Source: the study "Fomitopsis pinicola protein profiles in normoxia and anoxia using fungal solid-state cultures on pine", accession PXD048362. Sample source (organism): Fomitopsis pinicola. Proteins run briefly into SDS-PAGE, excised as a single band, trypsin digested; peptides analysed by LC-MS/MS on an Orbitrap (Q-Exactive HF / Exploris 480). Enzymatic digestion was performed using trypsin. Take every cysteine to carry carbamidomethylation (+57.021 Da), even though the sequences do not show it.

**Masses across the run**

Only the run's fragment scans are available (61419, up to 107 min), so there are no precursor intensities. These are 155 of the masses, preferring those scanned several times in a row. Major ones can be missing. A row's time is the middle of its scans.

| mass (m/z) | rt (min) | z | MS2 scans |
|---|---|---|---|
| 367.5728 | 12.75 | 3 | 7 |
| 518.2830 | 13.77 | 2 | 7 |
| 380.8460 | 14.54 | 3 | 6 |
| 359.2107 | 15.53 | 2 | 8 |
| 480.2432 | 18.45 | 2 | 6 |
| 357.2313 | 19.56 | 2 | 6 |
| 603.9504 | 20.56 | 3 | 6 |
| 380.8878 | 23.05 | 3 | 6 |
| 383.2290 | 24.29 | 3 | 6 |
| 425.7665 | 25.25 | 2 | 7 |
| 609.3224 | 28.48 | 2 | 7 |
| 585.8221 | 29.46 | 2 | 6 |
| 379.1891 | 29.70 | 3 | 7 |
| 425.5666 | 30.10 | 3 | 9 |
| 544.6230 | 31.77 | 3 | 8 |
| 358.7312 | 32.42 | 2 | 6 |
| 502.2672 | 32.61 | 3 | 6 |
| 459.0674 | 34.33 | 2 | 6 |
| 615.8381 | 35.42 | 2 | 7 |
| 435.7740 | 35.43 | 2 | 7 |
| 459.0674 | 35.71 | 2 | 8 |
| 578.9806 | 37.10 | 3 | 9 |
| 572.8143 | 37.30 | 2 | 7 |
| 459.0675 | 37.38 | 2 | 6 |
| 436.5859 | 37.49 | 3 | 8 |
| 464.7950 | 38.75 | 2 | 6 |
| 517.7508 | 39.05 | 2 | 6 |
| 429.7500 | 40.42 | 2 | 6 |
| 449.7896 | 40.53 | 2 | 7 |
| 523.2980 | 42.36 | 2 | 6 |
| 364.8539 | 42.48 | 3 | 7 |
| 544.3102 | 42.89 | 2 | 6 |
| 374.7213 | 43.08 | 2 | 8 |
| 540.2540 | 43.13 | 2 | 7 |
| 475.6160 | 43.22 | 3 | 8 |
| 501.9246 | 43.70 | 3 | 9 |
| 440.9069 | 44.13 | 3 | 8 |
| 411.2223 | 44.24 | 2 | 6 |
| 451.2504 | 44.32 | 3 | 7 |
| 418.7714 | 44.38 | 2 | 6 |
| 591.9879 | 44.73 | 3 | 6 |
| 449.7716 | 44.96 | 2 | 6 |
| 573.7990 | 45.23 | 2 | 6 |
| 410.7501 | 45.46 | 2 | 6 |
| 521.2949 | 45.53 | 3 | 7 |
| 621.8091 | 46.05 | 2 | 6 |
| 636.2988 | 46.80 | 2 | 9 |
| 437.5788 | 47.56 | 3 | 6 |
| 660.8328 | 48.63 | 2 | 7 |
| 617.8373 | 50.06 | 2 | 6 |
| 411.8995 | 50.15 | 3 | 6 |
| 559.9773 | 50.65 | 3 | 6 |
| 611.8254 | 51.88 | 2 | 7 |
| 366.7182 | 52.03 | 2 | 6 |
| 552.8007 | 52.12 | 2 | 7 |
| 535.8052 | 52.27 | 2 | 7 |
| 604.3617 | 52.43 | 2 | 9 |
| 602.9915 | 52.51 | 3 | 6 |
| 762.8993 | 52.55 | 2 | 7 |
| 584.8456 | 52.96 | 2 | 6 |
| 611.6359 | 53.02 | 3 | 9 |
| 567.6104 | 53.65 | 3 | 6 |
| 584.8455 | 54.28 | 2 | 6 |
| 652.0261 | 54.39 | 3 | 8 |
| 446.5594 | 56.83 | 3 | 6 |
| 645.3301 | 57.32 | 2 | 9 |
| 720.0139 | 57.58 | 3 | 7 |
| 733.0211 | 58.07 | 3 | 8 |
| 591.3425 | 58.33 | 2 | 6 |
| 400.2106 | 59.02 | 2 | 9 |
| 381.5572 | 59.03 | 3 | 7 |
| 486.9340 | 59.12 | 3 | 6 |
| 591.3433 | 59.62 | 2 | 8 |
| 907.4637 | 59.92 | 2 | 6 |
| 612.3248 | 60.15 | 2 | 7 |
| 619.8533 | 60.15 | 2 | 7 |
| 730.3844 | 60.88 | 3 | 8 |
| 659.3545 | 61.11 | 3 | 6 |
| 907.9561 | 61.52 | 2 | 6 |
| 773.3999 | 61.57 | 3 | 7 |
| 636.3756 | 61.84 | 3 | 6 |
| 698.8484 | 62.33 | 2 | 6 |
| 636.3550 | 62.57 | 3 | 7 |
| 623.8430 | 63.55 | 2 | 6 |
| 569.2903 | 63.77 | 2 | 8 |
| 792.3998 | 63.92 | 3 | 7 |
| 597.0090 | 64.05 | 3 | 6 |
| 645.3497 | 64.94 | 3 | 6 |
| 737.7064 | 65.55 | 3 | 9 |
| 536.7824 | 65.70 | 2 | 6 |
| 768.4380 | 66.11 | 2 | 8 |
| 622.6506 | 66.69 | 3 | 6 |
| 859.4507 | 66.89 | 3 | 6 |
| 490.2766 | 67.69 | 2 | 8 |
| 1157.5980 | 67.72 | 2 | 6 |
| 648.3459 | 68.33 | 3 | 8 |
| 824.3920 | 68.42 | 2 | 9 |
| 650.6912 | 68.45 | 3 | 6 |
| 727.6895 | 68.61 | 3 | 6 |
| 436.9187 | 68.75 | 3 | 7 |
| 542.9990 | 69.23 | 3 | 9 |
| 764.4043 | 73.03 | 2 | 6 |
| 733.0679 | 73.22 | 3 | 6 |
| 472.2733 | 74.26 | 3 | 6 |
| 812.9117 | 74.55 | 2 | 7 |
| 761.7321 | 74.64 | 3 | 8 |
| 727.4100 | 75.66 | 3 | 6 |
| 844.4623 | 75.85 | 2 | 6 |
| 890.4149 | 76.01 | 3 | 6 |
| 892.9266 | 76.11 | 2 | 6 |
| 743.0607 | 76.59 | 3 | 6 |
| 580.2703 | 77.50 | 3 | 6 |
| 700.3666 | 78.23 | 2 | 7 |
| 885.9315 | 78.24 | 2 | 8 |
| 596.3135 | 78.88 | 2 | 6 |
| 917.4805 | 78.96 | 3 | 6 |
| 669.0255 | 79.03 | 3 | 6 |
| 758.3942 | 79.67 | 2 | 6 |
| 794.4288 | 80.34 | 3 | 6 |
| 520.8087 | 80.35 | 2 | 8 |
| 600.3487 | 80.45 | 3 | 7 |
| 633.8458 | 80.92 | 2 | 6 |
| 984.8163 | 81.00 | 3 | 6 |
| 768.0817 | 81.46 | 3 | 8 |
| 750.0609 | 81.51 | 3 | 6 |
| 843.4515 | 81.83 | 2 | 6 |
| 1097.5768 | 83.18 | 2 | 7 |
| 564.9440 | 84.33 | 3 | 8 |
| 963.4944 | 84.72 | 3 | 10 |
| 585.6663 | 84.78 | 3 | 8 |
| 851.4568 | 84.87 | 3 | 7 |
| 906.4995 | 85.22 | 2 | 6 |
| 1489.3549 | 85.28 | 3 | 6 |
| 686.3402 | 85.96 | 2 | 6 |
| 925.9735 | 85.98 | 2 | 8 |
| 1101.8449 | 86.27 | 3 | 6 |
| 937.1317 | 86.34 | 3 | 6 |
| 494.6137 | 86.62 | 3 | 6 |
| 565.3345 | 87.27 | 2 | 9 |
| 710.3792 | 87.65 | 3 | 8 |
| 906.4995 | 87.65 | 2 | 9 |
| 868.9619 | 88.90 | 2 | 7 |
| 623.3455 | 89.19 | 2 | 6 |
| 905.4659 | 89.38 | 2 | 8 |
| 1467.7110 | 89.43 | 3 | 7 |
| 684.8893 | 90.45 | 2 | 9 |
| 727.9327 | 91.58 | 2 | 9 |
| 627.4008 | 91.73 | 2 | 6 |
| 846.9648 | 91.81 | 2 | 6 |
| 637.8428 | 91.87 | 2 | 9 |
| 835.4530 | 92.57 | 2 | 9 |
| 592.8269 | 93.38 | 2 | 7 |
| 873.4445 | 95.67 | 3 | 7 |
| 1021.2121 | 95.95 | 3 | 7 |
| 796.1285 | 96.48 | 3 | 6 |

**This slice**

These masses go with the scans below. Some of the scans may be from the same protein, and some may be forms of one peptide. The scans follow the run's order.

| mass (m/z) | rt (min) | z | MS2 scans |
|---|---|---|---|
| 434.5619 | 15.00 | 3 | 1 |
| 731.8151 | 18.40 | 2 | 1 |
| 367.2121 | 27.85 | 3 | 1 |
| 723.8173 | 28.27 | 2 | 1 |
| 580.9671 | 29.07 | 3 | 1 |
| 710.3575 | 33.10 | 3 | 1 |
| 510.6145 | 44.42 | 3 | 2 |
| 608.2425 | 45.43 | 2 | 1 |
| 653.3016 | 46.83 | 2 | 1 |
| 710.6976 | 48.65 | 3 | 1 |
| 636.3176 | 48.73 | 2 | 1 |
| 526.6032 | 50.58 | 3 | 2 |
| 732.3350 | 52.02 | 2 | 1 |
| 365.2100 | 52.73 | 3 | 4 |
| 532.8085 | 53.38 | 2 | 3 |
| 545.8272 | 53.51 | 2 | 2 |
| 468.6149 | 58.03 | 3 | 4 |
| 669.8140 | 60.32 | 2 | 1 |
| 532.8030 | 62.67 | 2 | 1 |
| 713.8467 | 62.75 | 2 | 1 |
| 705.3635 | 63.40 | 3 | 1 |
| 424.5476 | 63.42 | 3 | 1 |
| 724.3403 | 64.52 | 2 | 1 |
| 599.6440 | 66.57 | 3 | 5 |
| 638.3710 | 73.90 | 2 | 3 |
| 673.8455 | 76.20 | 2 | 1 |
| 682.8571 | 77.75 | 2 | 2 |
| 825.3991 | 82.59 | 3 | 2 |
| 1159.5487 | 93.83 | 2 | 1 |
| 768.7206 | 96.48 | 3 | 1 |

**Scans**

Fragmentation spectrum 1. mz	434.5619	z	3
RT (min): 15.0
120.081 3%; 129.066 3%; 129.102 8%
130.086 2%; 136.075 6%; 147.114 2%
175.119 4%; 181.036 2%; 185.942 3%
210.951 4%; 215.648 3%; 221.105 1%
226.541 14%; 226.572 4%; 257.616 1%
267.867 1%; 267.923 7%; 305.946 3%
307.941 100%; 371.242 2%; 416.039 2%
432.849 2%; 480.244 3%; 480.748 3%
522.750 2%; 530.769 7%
Sequence: GALTGGYHDVRR
Posterior probability: 90%
Other possibilities: none close
Source protein: Structural maintenance of chromosomes protein (FOMPIDRAFT_1037945, S8DX93, Fomitopsis schrenkii)
Annotation:
ion	m/z
y1	175.12
y3^2	215.65
y8^2	480.24
y9^2	530.77
b2	129.07
Y immonium	136.08
y8^2 13C	480.75

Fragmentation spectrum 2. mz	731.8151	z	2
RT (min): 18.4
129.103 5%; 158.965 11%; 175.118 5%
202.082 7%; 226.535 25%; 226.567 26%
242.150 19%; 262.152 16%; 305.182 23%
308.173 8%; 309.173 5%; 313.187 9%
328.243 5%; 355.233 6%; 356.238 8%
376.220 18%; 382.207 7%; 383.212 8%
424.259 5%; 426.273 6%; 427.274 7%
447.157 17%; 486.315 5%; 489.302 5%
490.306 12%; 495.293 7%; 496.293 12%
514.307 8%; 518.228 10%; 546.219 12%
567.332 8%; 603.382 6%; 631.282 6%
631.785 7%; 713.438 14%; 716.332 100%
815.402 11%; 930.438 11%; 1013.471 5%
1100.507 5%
Sequence: SNPSM(+15.99)DVPGANDSR
Posterior probability: 90%
Other possibilities: none close
Source protein: Amine oxidase (FOMPIDRAFT_102040, S8EXF9, Fomitopsis schrenkii)
Annotation:
ion	m/z
y1	175.12
y2	262.15
y7	716.33
y8	815.40
y9	930.44
y12^2	631.28
b2	202.08
y10-CH4SO	1013.47
internal-PSM(+15.99)D	447.16
y12^2 13C	631.79

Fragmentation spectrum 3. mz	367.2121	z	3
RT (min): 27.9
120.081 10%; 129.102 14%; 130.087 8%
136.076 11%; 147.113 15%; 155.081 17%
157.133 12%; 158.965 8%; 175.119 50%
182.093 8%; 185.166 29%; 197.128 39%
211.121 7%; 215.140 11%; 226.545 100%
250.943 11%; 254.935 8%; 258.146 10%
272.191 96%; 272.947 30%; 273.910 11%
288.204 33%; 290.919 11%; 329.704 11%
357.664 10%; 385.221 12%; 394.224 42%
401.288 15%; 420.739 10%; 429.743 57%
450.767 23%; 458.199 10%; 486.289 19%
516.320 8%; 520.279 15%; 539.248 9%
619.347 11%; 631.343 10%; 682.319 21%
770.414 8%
Sequence: QALEDIRVR
Posterior probability: 98%
Other possibilities: none close
Source protein: Structural maintenance of chromosomes protein (FOMPIDRAFT_1037945, S8DX93, Fomitopsis schrenkii)
Annotation:
ion	m/z
y1	175.12
y4^2	272.19
y5^2	329.70
y6^2	394.22
y7^2	450.77
y8^2	486.29
y6-NH3	770.41
y6-H2O^2	385.22
b2-H2O	182.09
b5-H2O	539.25

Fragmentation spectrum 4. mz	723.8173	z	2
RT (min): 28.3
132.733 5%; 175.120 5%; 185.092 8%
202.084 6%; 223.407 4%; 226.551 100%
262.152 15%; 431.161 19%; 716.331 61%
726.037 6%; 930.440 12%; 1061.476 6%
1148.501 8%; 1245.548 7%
Relative to scan 2, this peptide measures about 16.00 Da lighter. Shared peaks include that scan's b2, y1, y2, y7 and y9.
Sequence: SNPSMDVPGANDSR
Posterior probability: 99%
Other possibilities: none close
Source protein: Amine oxidase (FOMPIDRAFT_102040, S8EXF9, Fomitopsis schrenkii)
Annotation:
ion	m/z
y1	175.12
y2	262.15
y7	716.33
y9	930.44
y10	1061.48
y11	1148.50
y12	1245.55
b2	202.08
internal-PS	185.09
internal-PSMD	431.16

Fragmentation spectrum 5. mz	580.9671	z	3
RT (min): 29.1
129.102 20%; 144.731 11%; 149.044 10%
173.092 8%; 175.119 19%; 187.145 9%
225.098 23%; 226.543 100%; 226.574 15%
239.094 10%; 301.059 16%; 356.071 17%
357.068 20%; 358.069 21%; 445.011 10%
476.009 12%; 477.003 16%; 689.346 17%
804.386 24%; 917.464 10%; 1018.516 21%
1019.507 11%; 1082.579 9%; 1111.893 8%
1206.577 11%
Sequence: SHGINTITLDGDKVDR
Posterior probability: 90%
Other possibilities: none close
Source protein: Structural maintenance of chromosomes protein (FOMPIDRAFT_1037945, S8DX93, Fomitopsis schrenkii)
Annotation:
ion	m/z
y1	175.12
y6	689.35
y7	804.39
y8	917.46
y9	1018.52
b2	225.10
b12-H2O	1206.58

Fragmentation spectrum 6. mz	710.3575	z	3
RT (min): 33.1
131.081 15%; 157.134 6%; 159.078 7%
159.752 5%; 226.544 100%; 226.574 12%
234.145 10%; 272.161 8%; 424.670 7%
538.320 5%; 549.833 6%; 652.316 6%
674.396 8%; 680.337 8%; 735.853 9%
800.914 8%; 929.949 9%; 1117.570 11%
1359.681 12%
Sequence: SALEQLQNQQAEDNRGISK
Posterior probability: 90%
Other possibilities: none close
Source protein: Structural maintenance of chromosomes protein (FOMPIDRAFT_1037945, S8DX93, Fomitopsis schrenkii)
Annotation:
ion	m/z
y2	234.15
y6	674.40
y10	1117.57
y12	1359.68
y12^2	680.34
y14^2	800.91
b2	159.08
b3	272.16
y13-NH3^2	735.85
a2	131.08

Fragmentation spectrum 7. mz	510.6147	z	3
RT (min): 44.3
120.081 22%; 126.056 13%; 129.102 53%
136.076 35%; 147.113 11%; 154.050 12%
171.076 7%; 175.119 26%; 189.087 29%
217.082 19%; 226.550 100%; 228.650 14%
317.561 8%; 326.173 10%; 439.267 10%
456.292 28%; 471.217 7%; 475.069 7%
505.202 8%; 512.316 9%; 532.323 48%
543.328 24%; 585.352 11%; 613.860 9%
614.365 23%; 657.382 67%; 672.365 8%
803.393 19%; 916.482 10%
Sequence: SESLRTELASPLAR
Posterior probability: 99%
Other possibilities: none close
Source protein: Structural maintenance of chromosomes protein (FOMPIDRAFT_1037945, S8DX93, Fomitopsis schrenkii)
Annotation:
ion	m/z
y1	175.12
y4	456.29
y4^2	228.65
y5	543.33
y6	614.37
y11^2	613.86
y12^2	657.38
b2	217.08
b7	803.39
b8	916.48
y4-NH3	439.27
a2	189.09

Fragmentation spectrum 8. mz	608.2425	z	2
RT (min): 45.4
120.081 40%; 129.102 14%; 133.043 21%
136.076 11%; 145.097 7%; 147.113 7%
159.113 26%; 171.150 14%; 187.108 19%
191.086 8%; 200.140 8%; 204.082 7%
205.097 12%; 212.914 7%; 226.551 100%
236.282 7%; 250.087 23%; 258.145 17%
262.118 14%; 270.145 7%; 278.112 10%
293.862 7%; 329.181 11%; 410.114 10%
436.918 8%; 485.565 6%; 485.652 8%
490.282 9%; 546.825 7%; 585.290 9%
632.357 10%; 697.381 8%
Sequence: SVAAFSDGACCA
Posterior probability: 90%
Other possibilities: none close
Source protein: Amine oxidase (FOMPIDRAFT_102040, S8EXF9, Fomitopsis schrenkii)
Annotation:
ion	m/z
y2	250.09
y3	410.11
b2	187.11
b3	258.15
b4	329.18
a2	159.11
F immonium	120.08
C(cam) immonium	133.04

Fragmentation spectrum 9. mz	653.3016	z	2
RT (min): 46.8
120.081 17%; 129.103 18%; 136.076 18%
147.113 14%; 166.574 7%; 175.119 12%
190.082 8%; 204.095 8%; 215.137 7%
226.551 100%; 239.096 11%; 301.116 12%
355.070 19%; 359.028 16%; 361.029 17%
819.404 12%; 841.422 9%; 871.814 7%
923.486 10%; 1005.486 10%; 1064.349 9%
Sequence: DGQWEVDTVEK
Posterior probability: 90%
Other possibilities: none close
Source protein: Amine oxidase (FOMPIDRAFT_102040, S8EXF9, Fomitopsis schrenkii)
Annotation:
ion	m/z
y1	147.11
y7	819.40
y8	1005.49
b3	301.12
y1-H2O	129.10

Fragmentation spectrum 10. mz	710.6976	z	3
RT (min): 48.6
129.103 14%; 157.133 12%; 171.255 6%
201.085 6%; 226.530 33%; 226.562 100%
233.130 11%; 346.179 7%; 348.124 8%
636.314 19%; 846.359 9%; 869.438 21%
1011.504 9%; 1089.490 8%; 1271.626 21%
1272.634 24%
Sequence: LSLAEM(+15.99)VVPYAAPEHPHPR
Posterior probability: 60%
Other possibilities: none close
Source protein: Amine oxidase (FOMPIDRAFT_102040, S8EXF9, Fomitopsis schrenkii), if the peptide is right
Annotation:
ion	m/z
y7	869.44
y9	1011.50
y11	1271.63
y11^2	636.31
internal-M(+15.99)VV	346.18
internal-AEM(+15.99)	348.12
y11 13C	1272.63

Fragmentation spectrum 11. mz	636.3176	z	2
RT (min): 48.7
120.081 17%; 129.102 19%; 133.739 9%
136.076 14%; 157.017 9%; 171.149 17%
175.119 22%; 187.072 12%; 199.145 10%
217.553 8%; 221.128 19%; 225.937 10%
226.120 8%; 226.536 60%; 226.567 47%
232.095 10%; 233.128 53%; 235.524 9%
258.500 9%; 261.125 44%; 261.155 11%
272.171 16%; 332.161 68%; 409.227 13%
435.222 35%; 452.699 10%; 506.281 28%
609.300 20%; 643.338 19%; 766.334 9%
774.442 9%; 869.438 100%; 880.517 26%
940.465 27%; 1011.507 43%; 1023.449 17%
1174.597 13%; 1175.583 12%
Sequence: PYAAPEHPHPR
Posterior probability: 99%
Other possibilities: none close
Source protein: Amine oxidase (FOMPIDRAFT_102040, S8EXF9, Fomitopsis schrenkii)
Annotation:
ion	m/z
y1	175.12
y2	272.17
y3	409.23
y4	506.28
y5	643.34
y7	869.44
y7^2	435.22
y8	940.47
y9	1011.51
y10	1174.60
b2	261.13
b3	332.16
a2	233.13
Y immonium	136.08

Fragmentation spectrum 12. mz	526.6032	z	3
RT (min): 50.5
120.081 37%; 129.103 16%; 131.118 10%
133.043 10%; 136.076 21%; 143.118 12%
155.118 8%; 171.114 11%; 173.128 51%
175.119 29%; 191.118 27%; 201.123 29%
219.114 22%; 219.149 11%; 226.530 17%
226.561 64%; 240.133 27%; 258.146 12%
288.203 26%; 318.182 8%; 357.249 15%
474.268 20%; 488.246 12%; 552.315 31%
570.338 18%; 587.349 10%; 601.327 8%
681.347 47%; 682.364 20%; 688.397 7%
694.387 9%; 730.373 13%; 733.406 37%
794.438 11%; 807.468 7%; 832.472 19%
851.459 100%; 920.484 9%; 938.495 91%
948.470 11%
Sequence: TRTELECTIADLR
Posterior probability: 90%
Other possibilities: none close
Source protein: Structural maintenance of chromosomes protein (FOMPIDRAFT_1037945, S8DX93, Fomitopsis schrenkii)
Annotation:
ion	m/z
y1	175.12
y2	288.20
y4	474.27
y5	587.35
y6	688.40
b4	488.25
b5	601.33
b6	730.37
C(cam) immonium	133.04
Likely also present: LSGLEYTIR (2+), giving b2 201.12, b3 258.15, y4 552.32, y6 794.44, y7 851.46, y8 938.50

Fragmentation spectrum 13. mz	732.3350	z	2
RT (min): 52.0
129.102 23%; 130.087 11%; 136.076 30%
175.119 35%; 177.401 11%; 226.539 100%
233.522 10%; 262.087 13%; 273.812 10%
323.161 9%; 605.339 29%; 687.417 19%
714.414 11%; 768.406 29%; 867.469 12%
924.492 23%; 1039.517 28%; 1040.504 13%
Sequence: YNM(+15.99)DGVYGPLYR
Posterior probability: 99%
Other possibilities: none close
Source protein: Structural maintenance of chromosomes protein (FOMPIDRAFT_1037945, S8DX93, Fomitopsis schrenkii)
Annotation:
ion	m/z
y1	175.12
y5	605.34
y6	768.41
y7	867.47
y8	924.49
y9	1039.52
internal-NM(+15.99)	262.09
Y immonium	136.08

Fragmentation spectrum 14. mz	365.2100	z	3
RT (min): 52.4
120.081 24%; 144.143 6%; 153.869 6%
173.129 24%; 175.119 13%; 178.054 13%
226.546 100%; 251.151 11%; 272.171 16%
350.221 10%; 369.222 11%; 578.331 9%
Sequence: VIHIDFPPR
Posterior probability: 99%
Other possibilities: none close
Source protein: Amine oxidase (FOMPIDRAFT_102040, S8EXF9, Fomitopsis schrenkii)
Annotation:
ion	m/z
y1	175.12
y2	272.17
y3	369.22
b3	350.22
b5	578.33
F immonium	120.08

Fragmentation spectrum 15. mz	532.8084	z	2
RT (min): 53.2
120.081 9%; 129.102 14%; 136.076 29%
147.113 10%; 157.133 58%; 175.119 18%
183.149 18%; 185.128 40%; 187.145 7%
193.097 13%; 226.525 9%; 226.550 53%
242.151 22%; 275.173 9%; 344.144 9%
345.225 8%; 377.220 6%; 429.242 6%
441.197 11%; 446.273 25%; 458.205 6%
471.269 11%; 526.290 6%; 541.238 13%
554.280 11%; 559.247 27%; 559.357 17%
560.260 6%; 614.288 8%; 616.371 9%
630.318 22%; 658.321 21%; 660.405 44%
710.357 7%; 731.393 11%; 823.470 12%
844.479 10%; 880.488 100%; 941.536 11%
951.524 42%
Sequence: LAGYTITGLR
Posterior probability: 99%
Other possibilities: none close
Source protein: Amine oxidase (FOMPIDRAFT_102040, S8EXF9, Fomitopsis schrenkii)
Annotation:
ion	m/z
y1	175.12
y3	345.23
y4	446.27
y5	559.36
y6	660.41
y7	823.47
y8	880.49
y9	951.52
b2	185.13
b3	242.15
y4-NH3	429.24
a2	157.13
Y immonium	136.08
Likely also present: GRDETVPLDDIIQK (3+), giving y1 147.11, y2 275.17, b5 559.25, y5 616.37, b6 658.32, y6 731.39, y7 844.48, y8 941.54

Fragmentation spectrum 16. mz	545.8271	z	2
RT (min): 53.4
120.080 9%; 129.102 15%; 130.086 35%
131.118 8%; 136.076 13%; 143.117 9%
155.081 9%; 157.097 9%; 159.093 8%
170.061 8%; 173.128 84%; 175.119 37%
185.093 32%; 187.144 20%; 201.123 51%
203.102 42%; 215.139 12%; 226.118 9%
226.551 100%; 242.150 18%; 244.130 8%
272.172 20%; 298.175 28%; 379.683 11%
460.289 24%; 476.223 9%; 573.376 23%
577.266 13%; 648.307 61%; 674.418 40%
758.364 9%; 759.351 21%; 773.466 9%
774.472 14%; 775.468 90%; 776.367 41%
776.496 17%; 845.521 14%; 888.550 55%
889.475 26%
Sequence: TTLTTLALTR
Posterior probability: 99%
Other possibilities: none close
Source protein: Structural maintenance of chromosomes protein (FOMPIDRAFT_1037945, S8DX93, Fomitopsis schrenkii)
Annotation:
ion	m/z
y1	175.12
y4	460.29
y5	573.38
y6	674.42
y7	775.47
y8	888.55
b2	203.10
b2-H2O	185.09
b3-H2O	298.18

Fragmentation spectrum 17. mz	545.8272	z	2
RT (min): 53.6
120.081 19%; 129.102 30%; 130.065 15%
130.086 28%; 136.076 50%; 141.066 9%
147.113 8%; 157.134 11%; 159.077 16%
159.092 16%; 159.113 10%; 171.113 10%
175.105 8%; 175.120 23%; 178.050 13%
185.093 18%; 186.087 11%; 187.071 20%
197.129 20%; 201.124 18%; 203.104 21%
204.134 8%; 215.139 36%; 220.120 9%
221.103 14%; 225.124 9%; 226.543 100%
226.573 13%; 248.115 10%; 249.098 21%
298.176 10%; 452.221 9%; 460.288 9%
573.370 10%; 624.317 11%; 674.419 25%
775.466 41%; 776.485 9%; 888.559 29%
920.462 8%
The same precursor as scan 16 and at about the same time. Recurring here: that scan's b2, y1, y4, y5, y6, y7 and y8.
Sequence: TTLTTLALTR
Posterior probability: 99%
Other possibilities: none close
Source protein: Structural maintenance of chromosomes protein (FOMPIDRAFT_1037945, S8DX93, Fomitopsis schrenkii)
Annotation:
ion	m/z
y1	175.12
y4	460.29
y5	573.37
y6	674.42
y7	775.47
y8	888.56
b2	203.10
b2-H2O	185.09
b3-H2O	298.18
a2	175.11

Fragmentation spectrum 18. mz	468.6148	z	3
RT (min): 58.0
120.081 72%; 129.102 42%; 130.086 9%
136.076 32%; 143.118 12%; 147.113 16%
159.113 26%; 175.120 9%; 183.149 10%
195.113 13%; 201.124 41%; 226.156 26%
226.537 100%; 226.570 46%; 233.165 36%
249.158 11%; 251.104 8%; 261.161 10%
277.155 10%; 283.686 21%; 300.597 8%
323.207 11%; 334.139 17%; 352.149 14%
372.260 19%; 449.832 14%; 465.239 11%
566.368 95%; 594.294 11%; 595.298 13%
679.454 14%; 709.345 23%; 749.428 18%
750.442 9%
Sequence: FITSYLLPPPKK
Posterior probability: 90%
Other possibilities: none close
Source protein: Amine oxidase (FOMPIDRAFT_102040, S8EXF9, Fomitopsis schrenkii)
Annotation:
ion	m/z
y1	147.11
y3	372.26
y5	566.37
y5^2	283.69
y6	679.45
b2	261.16
y1-H2O	129.10
y1-NH3	130.09
b5-H2O	594.29
a2	233.17
internal-PP	195.11
internal-PK	226.16
internal-YL-CO	249.16
internal-SY	251.10
internal-YL	277.16
internal-PPK	323.21
internal-TSY-H2O	334.14
internal-TSY	352.15
F immonium	120.08
Y immonium	136.08

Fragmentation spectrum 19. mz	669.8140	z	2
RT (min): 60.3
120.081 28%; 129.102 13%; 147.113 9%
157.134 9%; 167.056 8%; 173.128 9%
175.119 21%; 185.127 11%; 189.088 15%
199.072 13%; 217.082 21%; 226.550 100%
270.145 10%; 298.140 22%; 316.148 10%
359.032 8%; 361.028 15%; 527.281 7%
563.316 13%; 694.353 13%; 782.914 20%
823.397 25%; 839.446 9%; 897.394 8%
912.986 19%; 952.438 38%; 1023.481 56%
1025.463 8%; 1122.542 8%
Sequence: DTVAEEMTSLSR
Posterior probability: 99%
Other possibilities: none close
Source protein: Structural maintenance of chromosomes protein (FOMPIDRAFT_1037945, S8DX93, Fomitopsis schrenkii)
Annotation:
ion	m/z
y1	175.12
y5	563.32
y6	694.35
y7	823.40
y8	952.44
y9	1023.48
y10	1122.54
b2	217.08
b3	316.15
b2-H2O	199.07
b3-H2O	298.14
a2	189.09

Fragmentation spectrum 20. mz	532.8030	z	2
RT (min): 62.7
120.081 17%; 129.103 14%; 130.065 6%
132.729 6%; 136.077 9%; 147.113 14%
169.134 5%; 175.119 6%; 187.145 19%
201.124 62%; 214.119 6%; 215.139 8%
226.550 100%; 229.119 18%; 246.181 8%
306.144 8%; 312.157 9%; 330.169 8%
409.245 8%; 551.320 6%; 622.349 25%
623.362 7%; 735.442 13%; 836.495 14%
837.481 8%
Sequence: DLTIAAAYVK
Posterior probability: 99%
Other possibilities: none close
Source protein: Structural maintenance of chromosomes protein (FOMPIDRAFT_1037945, S8DX93, Fomitopsis schrenkii)
Annotation:
ion	m/z
y1	147.11
y2	246.18
y3	409.25
y5	551.32
y6	622.35
y7	735.44
y8	836.50
b2	229.12
b3	330.17
y1-H2O	129.10
b3-H2O	312.16
a2	201.12
internal-LT-CO	187.15
internal-AAA	214.12
internal-LT	215.14
internal-AAY	306.14
Y immonium	136.08

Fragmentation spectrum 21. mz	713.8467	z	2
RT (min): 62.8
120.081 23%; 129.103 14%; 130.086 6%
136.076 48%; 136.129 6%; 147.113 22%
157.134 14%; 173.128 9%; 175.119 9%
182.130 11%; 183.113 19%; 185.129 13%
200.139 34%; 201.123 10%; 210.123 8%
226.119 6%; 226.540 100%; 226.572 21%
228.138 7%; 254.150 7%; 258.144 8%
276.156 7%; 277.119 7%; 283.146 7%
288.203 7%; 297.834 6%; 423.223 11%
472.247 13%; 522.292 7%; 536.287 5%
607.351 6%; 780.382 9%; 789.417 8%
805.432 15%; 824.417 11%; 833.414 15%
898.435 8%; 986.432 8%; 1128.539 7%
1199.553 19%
Sequence: QVASNFEEVFEK
Posterior probability: 99%
Other possibilities: none close
Source protein: Structural maintenance of chromosomes protein (FOMPIDRAFT_1037945, S8DX93, Fomitopsis schrenkii)
Annotation:
ion	m/z
y1	147.11
y2	276.16
y3	423.22
y4	522.29
y6	780.38
y9	1128.54
y10	1199.55
b2	228.14
y1-H2O	129.10
y1-NH3	130.09
y2-H2O	258.14
b2-H2O	210.12
a2	200.14
F immonium	120.08

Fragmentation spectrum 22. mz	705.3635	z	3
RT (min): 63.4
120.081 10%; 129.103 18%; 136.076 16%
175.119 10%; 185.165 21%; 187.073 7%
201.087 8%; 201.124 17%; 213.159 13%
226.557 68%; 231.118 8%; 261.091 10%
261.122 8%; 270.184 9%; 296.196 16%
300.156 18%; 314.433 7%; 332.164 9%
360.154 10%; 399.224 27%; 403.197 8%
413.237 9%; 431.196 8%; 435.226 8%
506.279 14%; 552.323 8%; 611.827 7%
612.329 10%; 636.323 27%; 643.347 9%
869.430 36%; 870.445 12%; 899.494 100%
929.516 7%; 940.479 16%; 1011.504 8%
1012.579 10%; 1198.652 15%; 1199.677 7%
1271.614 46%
Relative to scan 11, this peptide measures about 842.45 Da heavier. The peaks in common include scan 11's y1, y4, y5, y7, y7^2, y8 and y9.
Sequence: LSLAEMVVPYAAPEHPHPR
Posterior probability: 90%
Other possibilities: none close
Source protein: Amine oxidase (FOMPIDRAFT_102040, S8EXF9, Fomitopsis schrenkii)
Annotation:
ion	m/z
y1	175.12
y4	506.28
y5	643.35
y7	869.43
y7^2	435.23
y8	940.48
y9	1011.50
y11	1271.61
y11^2	636.32
b2	201.12
b3-H2O	296.20
internal-PYAA	403.20
internal-AEMV	431.20
Y immonium	136.08

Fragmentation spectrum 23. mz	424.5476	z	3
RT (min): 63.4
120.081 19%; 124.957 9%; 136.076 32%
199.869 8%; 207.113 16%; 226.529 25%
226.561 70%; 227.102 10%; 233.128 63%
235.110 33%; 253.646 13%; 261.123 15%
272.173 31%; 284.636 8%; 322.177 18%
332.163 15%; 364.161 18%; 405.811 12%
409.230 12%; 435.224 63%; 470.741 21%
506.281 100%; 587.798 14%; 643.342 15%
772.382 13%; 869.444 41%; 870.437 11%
The same neutral mass as scan 11, in a different charge state, but 15 min later. Recurring here: scan 11's b2, b3, y2, y3, y4, y5, y7 and y7^2.
Sequence: PYAAPEHPHPR
Posterior probability: 99%
Other possibilities: none close
Source protein: Amine oxidase (FOMPIDRAFT_102040, S8EXF9, Fomitopsis schrenkii)
Annotation:
ion	m/z
y2	272.17
y3	409.23
y4	506.28
y4^2	253.65
y5	643.34
y5^2	322.18
y6	772.38
y7	869.44
y7^2	435.22
y8^2	470.74
y10^2	587.80
b2	261.12
b3	332.16
a2	233.13
internal-YA-CO	207.11
internal-PE	227.10
internal-YA	235.11
internal-PEH	364.16
Y immonium	136.08

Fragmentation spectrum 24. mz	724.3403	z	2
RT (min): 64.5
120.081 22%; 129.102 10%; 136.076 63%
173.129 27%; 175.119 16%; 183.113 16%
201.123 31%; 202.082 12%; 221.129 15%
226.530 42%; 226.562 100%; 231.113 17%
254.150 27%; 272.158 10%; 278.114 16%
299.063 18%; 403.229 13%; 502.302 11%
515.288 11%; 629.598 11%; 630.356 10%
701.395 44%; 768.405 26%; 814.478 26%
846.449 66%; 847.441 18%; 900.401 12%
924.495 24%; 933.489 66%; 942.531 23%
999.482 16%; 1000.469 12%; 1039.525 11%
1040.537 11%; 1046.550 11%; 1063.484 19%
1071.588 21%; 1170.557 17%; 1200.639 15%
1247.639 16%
Compared with scan 13, the neutral mass is about 15.99 Da lighter. Recurring here: that scan's y1, y6, y8 and y9.
Sequence: YNMDGVYGPLYR
Posterior probability: 90%
Other possibilities: none close
Source protein: Structural maintenance of chromosomes protein (FOMPIDRAFT_1037945, S8DX93, Fomitopsis schrenkii)
Annotation:
ion	m/z
y1	175.12
y6	768.41
y8	924.50
y9	1039.53
y10	1170.56
b2	278.11
Y immonium	136.08
y9 13C	1040.54
Likely also present: FTEEQIAQVVER (2+), giving y3 403.23, y4 502.30, y5 630.36, y6 701.40, y7 814.48, y9 1071.59

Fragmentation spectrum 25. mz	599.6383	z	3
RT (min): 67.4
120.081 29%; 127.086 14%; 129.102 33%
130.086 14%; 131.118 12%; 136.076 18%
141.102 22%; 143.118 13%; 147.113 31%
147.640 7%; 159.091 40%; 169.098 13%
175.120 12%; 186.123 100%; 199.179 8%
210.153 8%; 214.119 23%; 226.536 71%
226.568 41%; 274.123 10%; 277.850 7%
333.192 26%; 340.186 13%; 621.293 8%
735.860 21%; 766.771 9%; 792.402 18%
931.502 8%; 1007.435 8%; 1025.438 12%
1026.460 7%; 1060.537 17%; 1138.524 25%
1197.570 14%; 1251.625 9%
Sequence: NVICIHEEDAGLLWK
Posterior probability: 99%
Other possibilities: none close
Source protein: Amine oxidase (FOMPIDRAFT_102040, S8EXF9, Fomitopsis schrenkii)
Annotation:
ion	m/z
y1	147.11
y2	333.19
y8	931.50
y9	1060.54
y10	1197.57
y12^2	735.86
y13^2	792.40
b2	214.12
y1-H2O	129.10
y1-NH3	130.09
a2	186.12
internal-IC	274.12
W immonium	159.09

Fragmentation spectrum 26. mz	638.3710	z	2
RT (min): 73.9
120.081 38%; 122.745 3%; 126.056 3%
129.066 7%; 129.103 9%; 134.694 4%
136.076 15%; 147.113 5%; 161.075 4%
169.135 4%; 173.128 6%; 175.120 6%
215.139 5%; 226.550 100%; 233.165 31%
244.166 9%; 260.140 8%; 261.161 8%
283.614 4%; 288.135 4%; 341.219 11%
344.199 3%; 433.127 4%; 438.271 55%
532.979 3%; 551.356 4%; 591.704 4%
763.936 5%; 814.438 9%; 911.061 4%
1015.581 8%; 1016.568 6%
Against scan 18, the neutral mass is about 128.10 Da lighter. Recurring here: scan 18's b2 and y1. Shifted by that mass: scan 18's y3 to 244.17 (y2 here), y5 to 438.27 (y4 here), y6 to 551.36 (y5 here).
Sequence: FITSYLLPPPK
Posterior probability: 99%
Other possibilities: none close
Source protein: Amine oxidase (FOMPIDRAFT_102040, S8EXF9, Fomitopsis schrenkii)
Annotation:
ion	m/z
y1	147.11
y2	244.17
y3	341.22
y4	438.27
y5	551.36
y9	1015.58
b2	261.16
y1-H2O	129.10
b3-H2O	344.20
a2	233.17
internal-IT	215.14
F immonium	120.08
Y immonium	136.08

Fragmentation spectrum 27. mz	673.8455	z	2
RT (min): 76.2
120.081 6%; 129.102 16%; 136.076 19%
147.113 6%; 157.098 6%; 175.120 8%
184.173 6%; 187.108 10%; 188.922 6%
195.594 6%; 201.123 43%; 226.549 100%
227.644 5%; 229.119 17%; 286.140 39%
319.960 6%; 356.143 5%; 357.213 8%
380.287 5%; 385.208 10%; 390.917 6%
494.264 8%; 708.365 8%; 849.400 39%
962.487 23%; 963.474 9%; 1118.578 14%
Sequence: DLGVLPEEAFEK
Posterior probability: 99%
Other possibilities: none close
Source protein: Structural maintenance of chromosomes protein (FOMPIDRAFT_1037945, S8DX93, Fomitopsis schrenkii)
Annotation:
ion	m/z
y1	147.11
y4	494.26
y7	849.40
y8	962.49
y10	1118.58
b2	229.12
b3	286.14
b4	385.21
y1-H2O	129.10
a2	201.12
a4	357.21
internal-GV	157.10
internal-PEE	356.14
F immonium	120.08

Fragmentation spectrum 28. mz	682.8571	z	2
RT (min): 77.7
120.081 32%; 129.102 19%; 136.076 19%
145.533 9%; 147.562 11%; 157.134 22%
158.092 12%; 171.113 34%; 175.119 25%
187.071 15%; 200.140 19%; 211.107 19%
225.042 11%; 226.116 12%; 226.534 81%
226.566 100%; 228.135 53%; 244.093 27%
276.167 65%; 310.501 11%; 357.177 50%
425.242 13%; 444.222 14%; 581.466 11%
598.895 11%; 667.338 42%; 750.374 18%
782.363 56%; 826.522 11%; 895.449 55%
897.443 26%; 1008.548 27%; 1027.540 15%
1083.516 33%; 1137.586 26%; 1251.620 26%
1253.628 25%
Sequence: INELLDYIDTR
Posterior probability: 99%
Other possibilities: none close
Source protein: Structural maintenance of chromosomes protein (FOMPIDRAFT_1037945, S8DX93, Fomitopsis schrenkii)
Annotation:
ion	m/z
y1	175.12
y2	276.17
y5	667.34
y6	782.36
y7	895.45
y8	1008.55
y9	1137.59
y10	1251.62
b2	228.14
b3	357.18
y1-NH3	158.09
b2-NH3	211.11
a2	200.14
internal-NE	244.09
Y immonium	136.08

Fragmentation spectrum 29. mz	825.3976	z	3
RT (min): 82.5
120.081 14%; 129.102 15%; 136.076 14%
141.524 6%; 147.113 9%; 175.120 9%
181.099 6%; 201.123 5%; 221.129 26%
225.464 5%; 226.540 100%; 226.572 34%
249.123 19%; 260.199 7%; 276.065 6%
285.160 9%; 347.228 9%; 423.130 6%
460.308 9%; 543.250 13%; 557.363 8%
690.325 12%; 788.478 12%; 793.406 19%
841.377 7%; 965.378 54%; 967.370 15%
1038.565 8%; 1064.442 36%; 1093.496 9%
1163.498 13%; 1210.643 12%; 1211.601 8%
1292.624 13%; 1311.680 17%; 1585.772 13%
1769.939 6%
Sequence: RAEADFCDVVTGDSYNTLLSLK
Posterior probability: 99%
Other possibilities: none close
Source protein: Amine oxidase (FOMPIDRAFT_102040, S8EXF9, Fomitopsis schrenkii)
Annotation:
ion	m/z
y1	147.11
y2	260.20
y3	347.23
y4	460.31
y7	788.48
y9	1038.57
y11	1210.64
y12	1311.68
b5	543.25
b6	690.33
b8	965.38
b9	1064.44
b10	1163.50
y1-H2O	129.10
internal-VT	201.12
internal-CD	276.07
internal-DFC	423.13
F immonium	120.08
Y immonium	136.08

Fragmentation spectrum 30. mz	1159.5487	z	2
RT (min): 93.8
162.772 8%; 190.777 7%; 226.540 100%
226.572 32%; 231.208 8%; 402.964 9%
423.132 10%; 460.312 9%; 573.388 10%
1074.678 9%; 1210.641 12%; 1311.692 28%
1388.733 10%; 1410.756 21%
Compared with scan 29, the neutral mass is about 156.09 Da lighter. The peaks in common include scan 29's y4, y11 and y12.
Sequence: AEADFCDVVTGDSYNTLLSLK
Posterior probability: 90%
Other possibilities: none close
Source protein: Amine oxidase (FOMPIDRAFT_102040, S8EXF9, Fomitopsis schrenkii)
Annotation:
ion	m/z
y4	460.31
y5	573.39
y11	1210.64
y12	1311.69
y13	1410.76

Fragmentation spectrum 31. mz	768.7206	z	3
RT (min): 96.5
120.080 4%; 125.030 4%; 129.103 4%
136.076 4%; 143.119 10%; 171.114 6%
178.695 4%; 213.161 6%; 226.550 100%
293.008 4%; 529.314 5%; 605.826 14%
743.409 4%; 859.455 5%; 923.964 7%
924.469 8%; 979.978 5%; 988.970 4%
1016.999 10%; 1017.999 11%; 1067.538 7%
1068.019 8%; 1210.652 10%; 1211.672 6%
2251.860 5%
Sequence: GLTGEEEQLIEAFGREIEQR
Posterior probability: 60%
Other possibilities: none close
Source protein: Structural maintenance of chromosomes protein (FOMPIDRAFT_1037945, S8DX93, Fomitopsis schrenkii), if the peptide is right
Annotation:
ion	m/z
y14^2	859.46
y15^2	923.96
y17^2	1017.00
y18^2	1067.54
b2	171.11
y16-NH3^2	979.98
a2	143.12
F immonium	120.08
y15^2 13C	924.47

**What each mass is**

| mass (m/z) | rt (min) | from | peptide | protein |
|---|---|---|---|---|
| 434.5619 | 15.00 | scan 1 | GALTGGYHDVRR | Structural maintenance of chromosomes protein (S8DX93) |
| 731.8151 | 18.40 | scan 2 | SNPSM(+15.99)DVPGANDSR | Amine oxidase (S8EXF9) |
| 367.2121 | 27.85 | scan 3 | QALEDIRVR | Structural maintenance of chromosomes protein (S8DX93) |
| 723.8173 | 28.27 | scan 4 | SNPSMDVPGANDSR | Amine oxidase (S8EXF9) |
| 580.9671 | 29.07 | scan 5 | SHGINTITLDGDKVDR | Structural maintenance of chromosomes protein (S8DX93) |
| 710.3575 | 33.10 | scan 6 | SALEQLQNQQAEDNRGISK | Structural maintenance of chromosomes protein (S8DX93) |
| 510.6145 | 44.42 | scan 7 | SESLRTELASPLAR | Structural maintenance of chromosomes protein (S8DX93) |
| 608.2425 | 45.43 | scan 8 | SVAAFSDGACCA | Amine oxidase (S8EXF9) |
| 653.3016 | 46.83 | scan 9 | DGQWEVDTVEK | Amine oxidase (S8EXF9) |
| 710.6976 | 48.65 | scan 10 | LSLAEM(+15.99)VVPYAAPEHPHPR (uncertain) | Amine oxidase (S8EXF9), if the peptide is right |
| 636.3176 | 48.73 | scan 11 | PYAAPEHPHPR | Amine oxidase (S8EXF9) |
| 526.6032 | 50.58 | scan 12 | TRTELECTIADLR | Structural maintenance of chromosomes protein (S8DX93) |
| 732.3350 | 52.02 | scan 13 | YNM(+15.99)DGVYGPLYR | Structural maintenance of chromosomes protein (S8DX93) |
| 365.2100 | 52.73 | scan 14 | VIHIDFPPR | Amine oxidase (S8EXF9) |
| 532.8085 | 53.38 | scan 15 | LAGYTITGLR | Amine oxidase (S8EXF9) |
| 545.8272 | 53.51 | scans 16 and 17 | TTLTTLALTR | Structural maintenance of chromosomes protein (S8DX93) |
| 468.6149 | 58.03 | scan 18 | FITSYLLPPPKK | Amine oxidase (S8EXF9) |
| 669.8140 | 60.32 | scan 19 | DTVAEEMTSLSR | Structural maintenance of chromosomes protein (S8DX93) |
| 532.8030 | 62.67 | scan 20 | DLTIAAAYVK | Structural maintenance of chromosomes protein (S8DX93) |
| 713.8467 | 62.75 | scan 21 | QVASNFEEVFEK | Structural maintenance of chromosomes protein (S8DX93) |
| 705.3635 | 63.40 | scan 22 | LSLAEMVVPYAAPEHPHPR | Amine oxidase (S8EXF9) |
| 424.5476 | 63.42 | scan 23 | PYAAPEHPHPR | Amine oxidase (S8EXF9) |
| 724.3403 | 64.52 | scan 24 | YNMDGVYGPLYR | Structural maintenance of chromosomes protein (S8DX93) |
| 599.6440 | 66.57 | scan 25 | NVICIHEEDAGLLWK | Amine oxidase (S8EXF9) |
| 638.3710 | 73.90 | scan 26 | FITSYLLPPPK | Amine oxidase (S8EXF9) |
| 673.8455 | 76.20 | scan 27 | DLGVLPEEAFEK | Structural maintenance of chromosomes protein (S8DX93) |
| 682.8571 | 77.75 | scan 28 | INELLDYIDTR | Structural maintenance of chromosomes protein (S8DX93) |
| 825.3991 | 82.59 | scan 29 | RAEADFCDVVTGDSYNTLLSLK | Amine oxidase (S8EXF9) |
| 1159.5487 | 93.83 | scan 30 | AEADFCDVVTGDSYNTLLSLK | Amine oxidase (S8EXF9) |
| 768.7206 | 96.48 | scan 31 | GLTGEEEQLIEAFGREIEQR (uncertain) | Structural maintenance of chromosomes protein (S8DX93), if the peptide is right |

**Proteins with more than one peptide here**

- Scans 1, 3, 5, 6, 7, 12, 13, 16, 17, 19, 20, 21, 24, 27 and 28: 13 peptides of Structural maintenance of chromosomes protein (FOMPIDRAFT_1037945, S8DX93, Fomitopsis schrenkii). These scans cover residues 190-200, 280-289, 302-314, 426-434, 520-531, 628-653, 655-666, 725-736, 766-779, 896-914, 942-953 and 1032-1043 of its 1204 residues. Scan 31 may belong here too.
- Scans 2, 4, 8, 9, 11, 14, 15, 18, 22, 23, 25, 26, 29 and 30: 12 peptides of Amine oxidase (FOMPIDRAFT_102040, S8EXF9, Fomitopsis schrenkii). These scans cover residues 59-70, 97-129, 222-230, 359-377, 424-438, 597-606 and 715-740 of its 740 residues. Scan 10 may belong here too.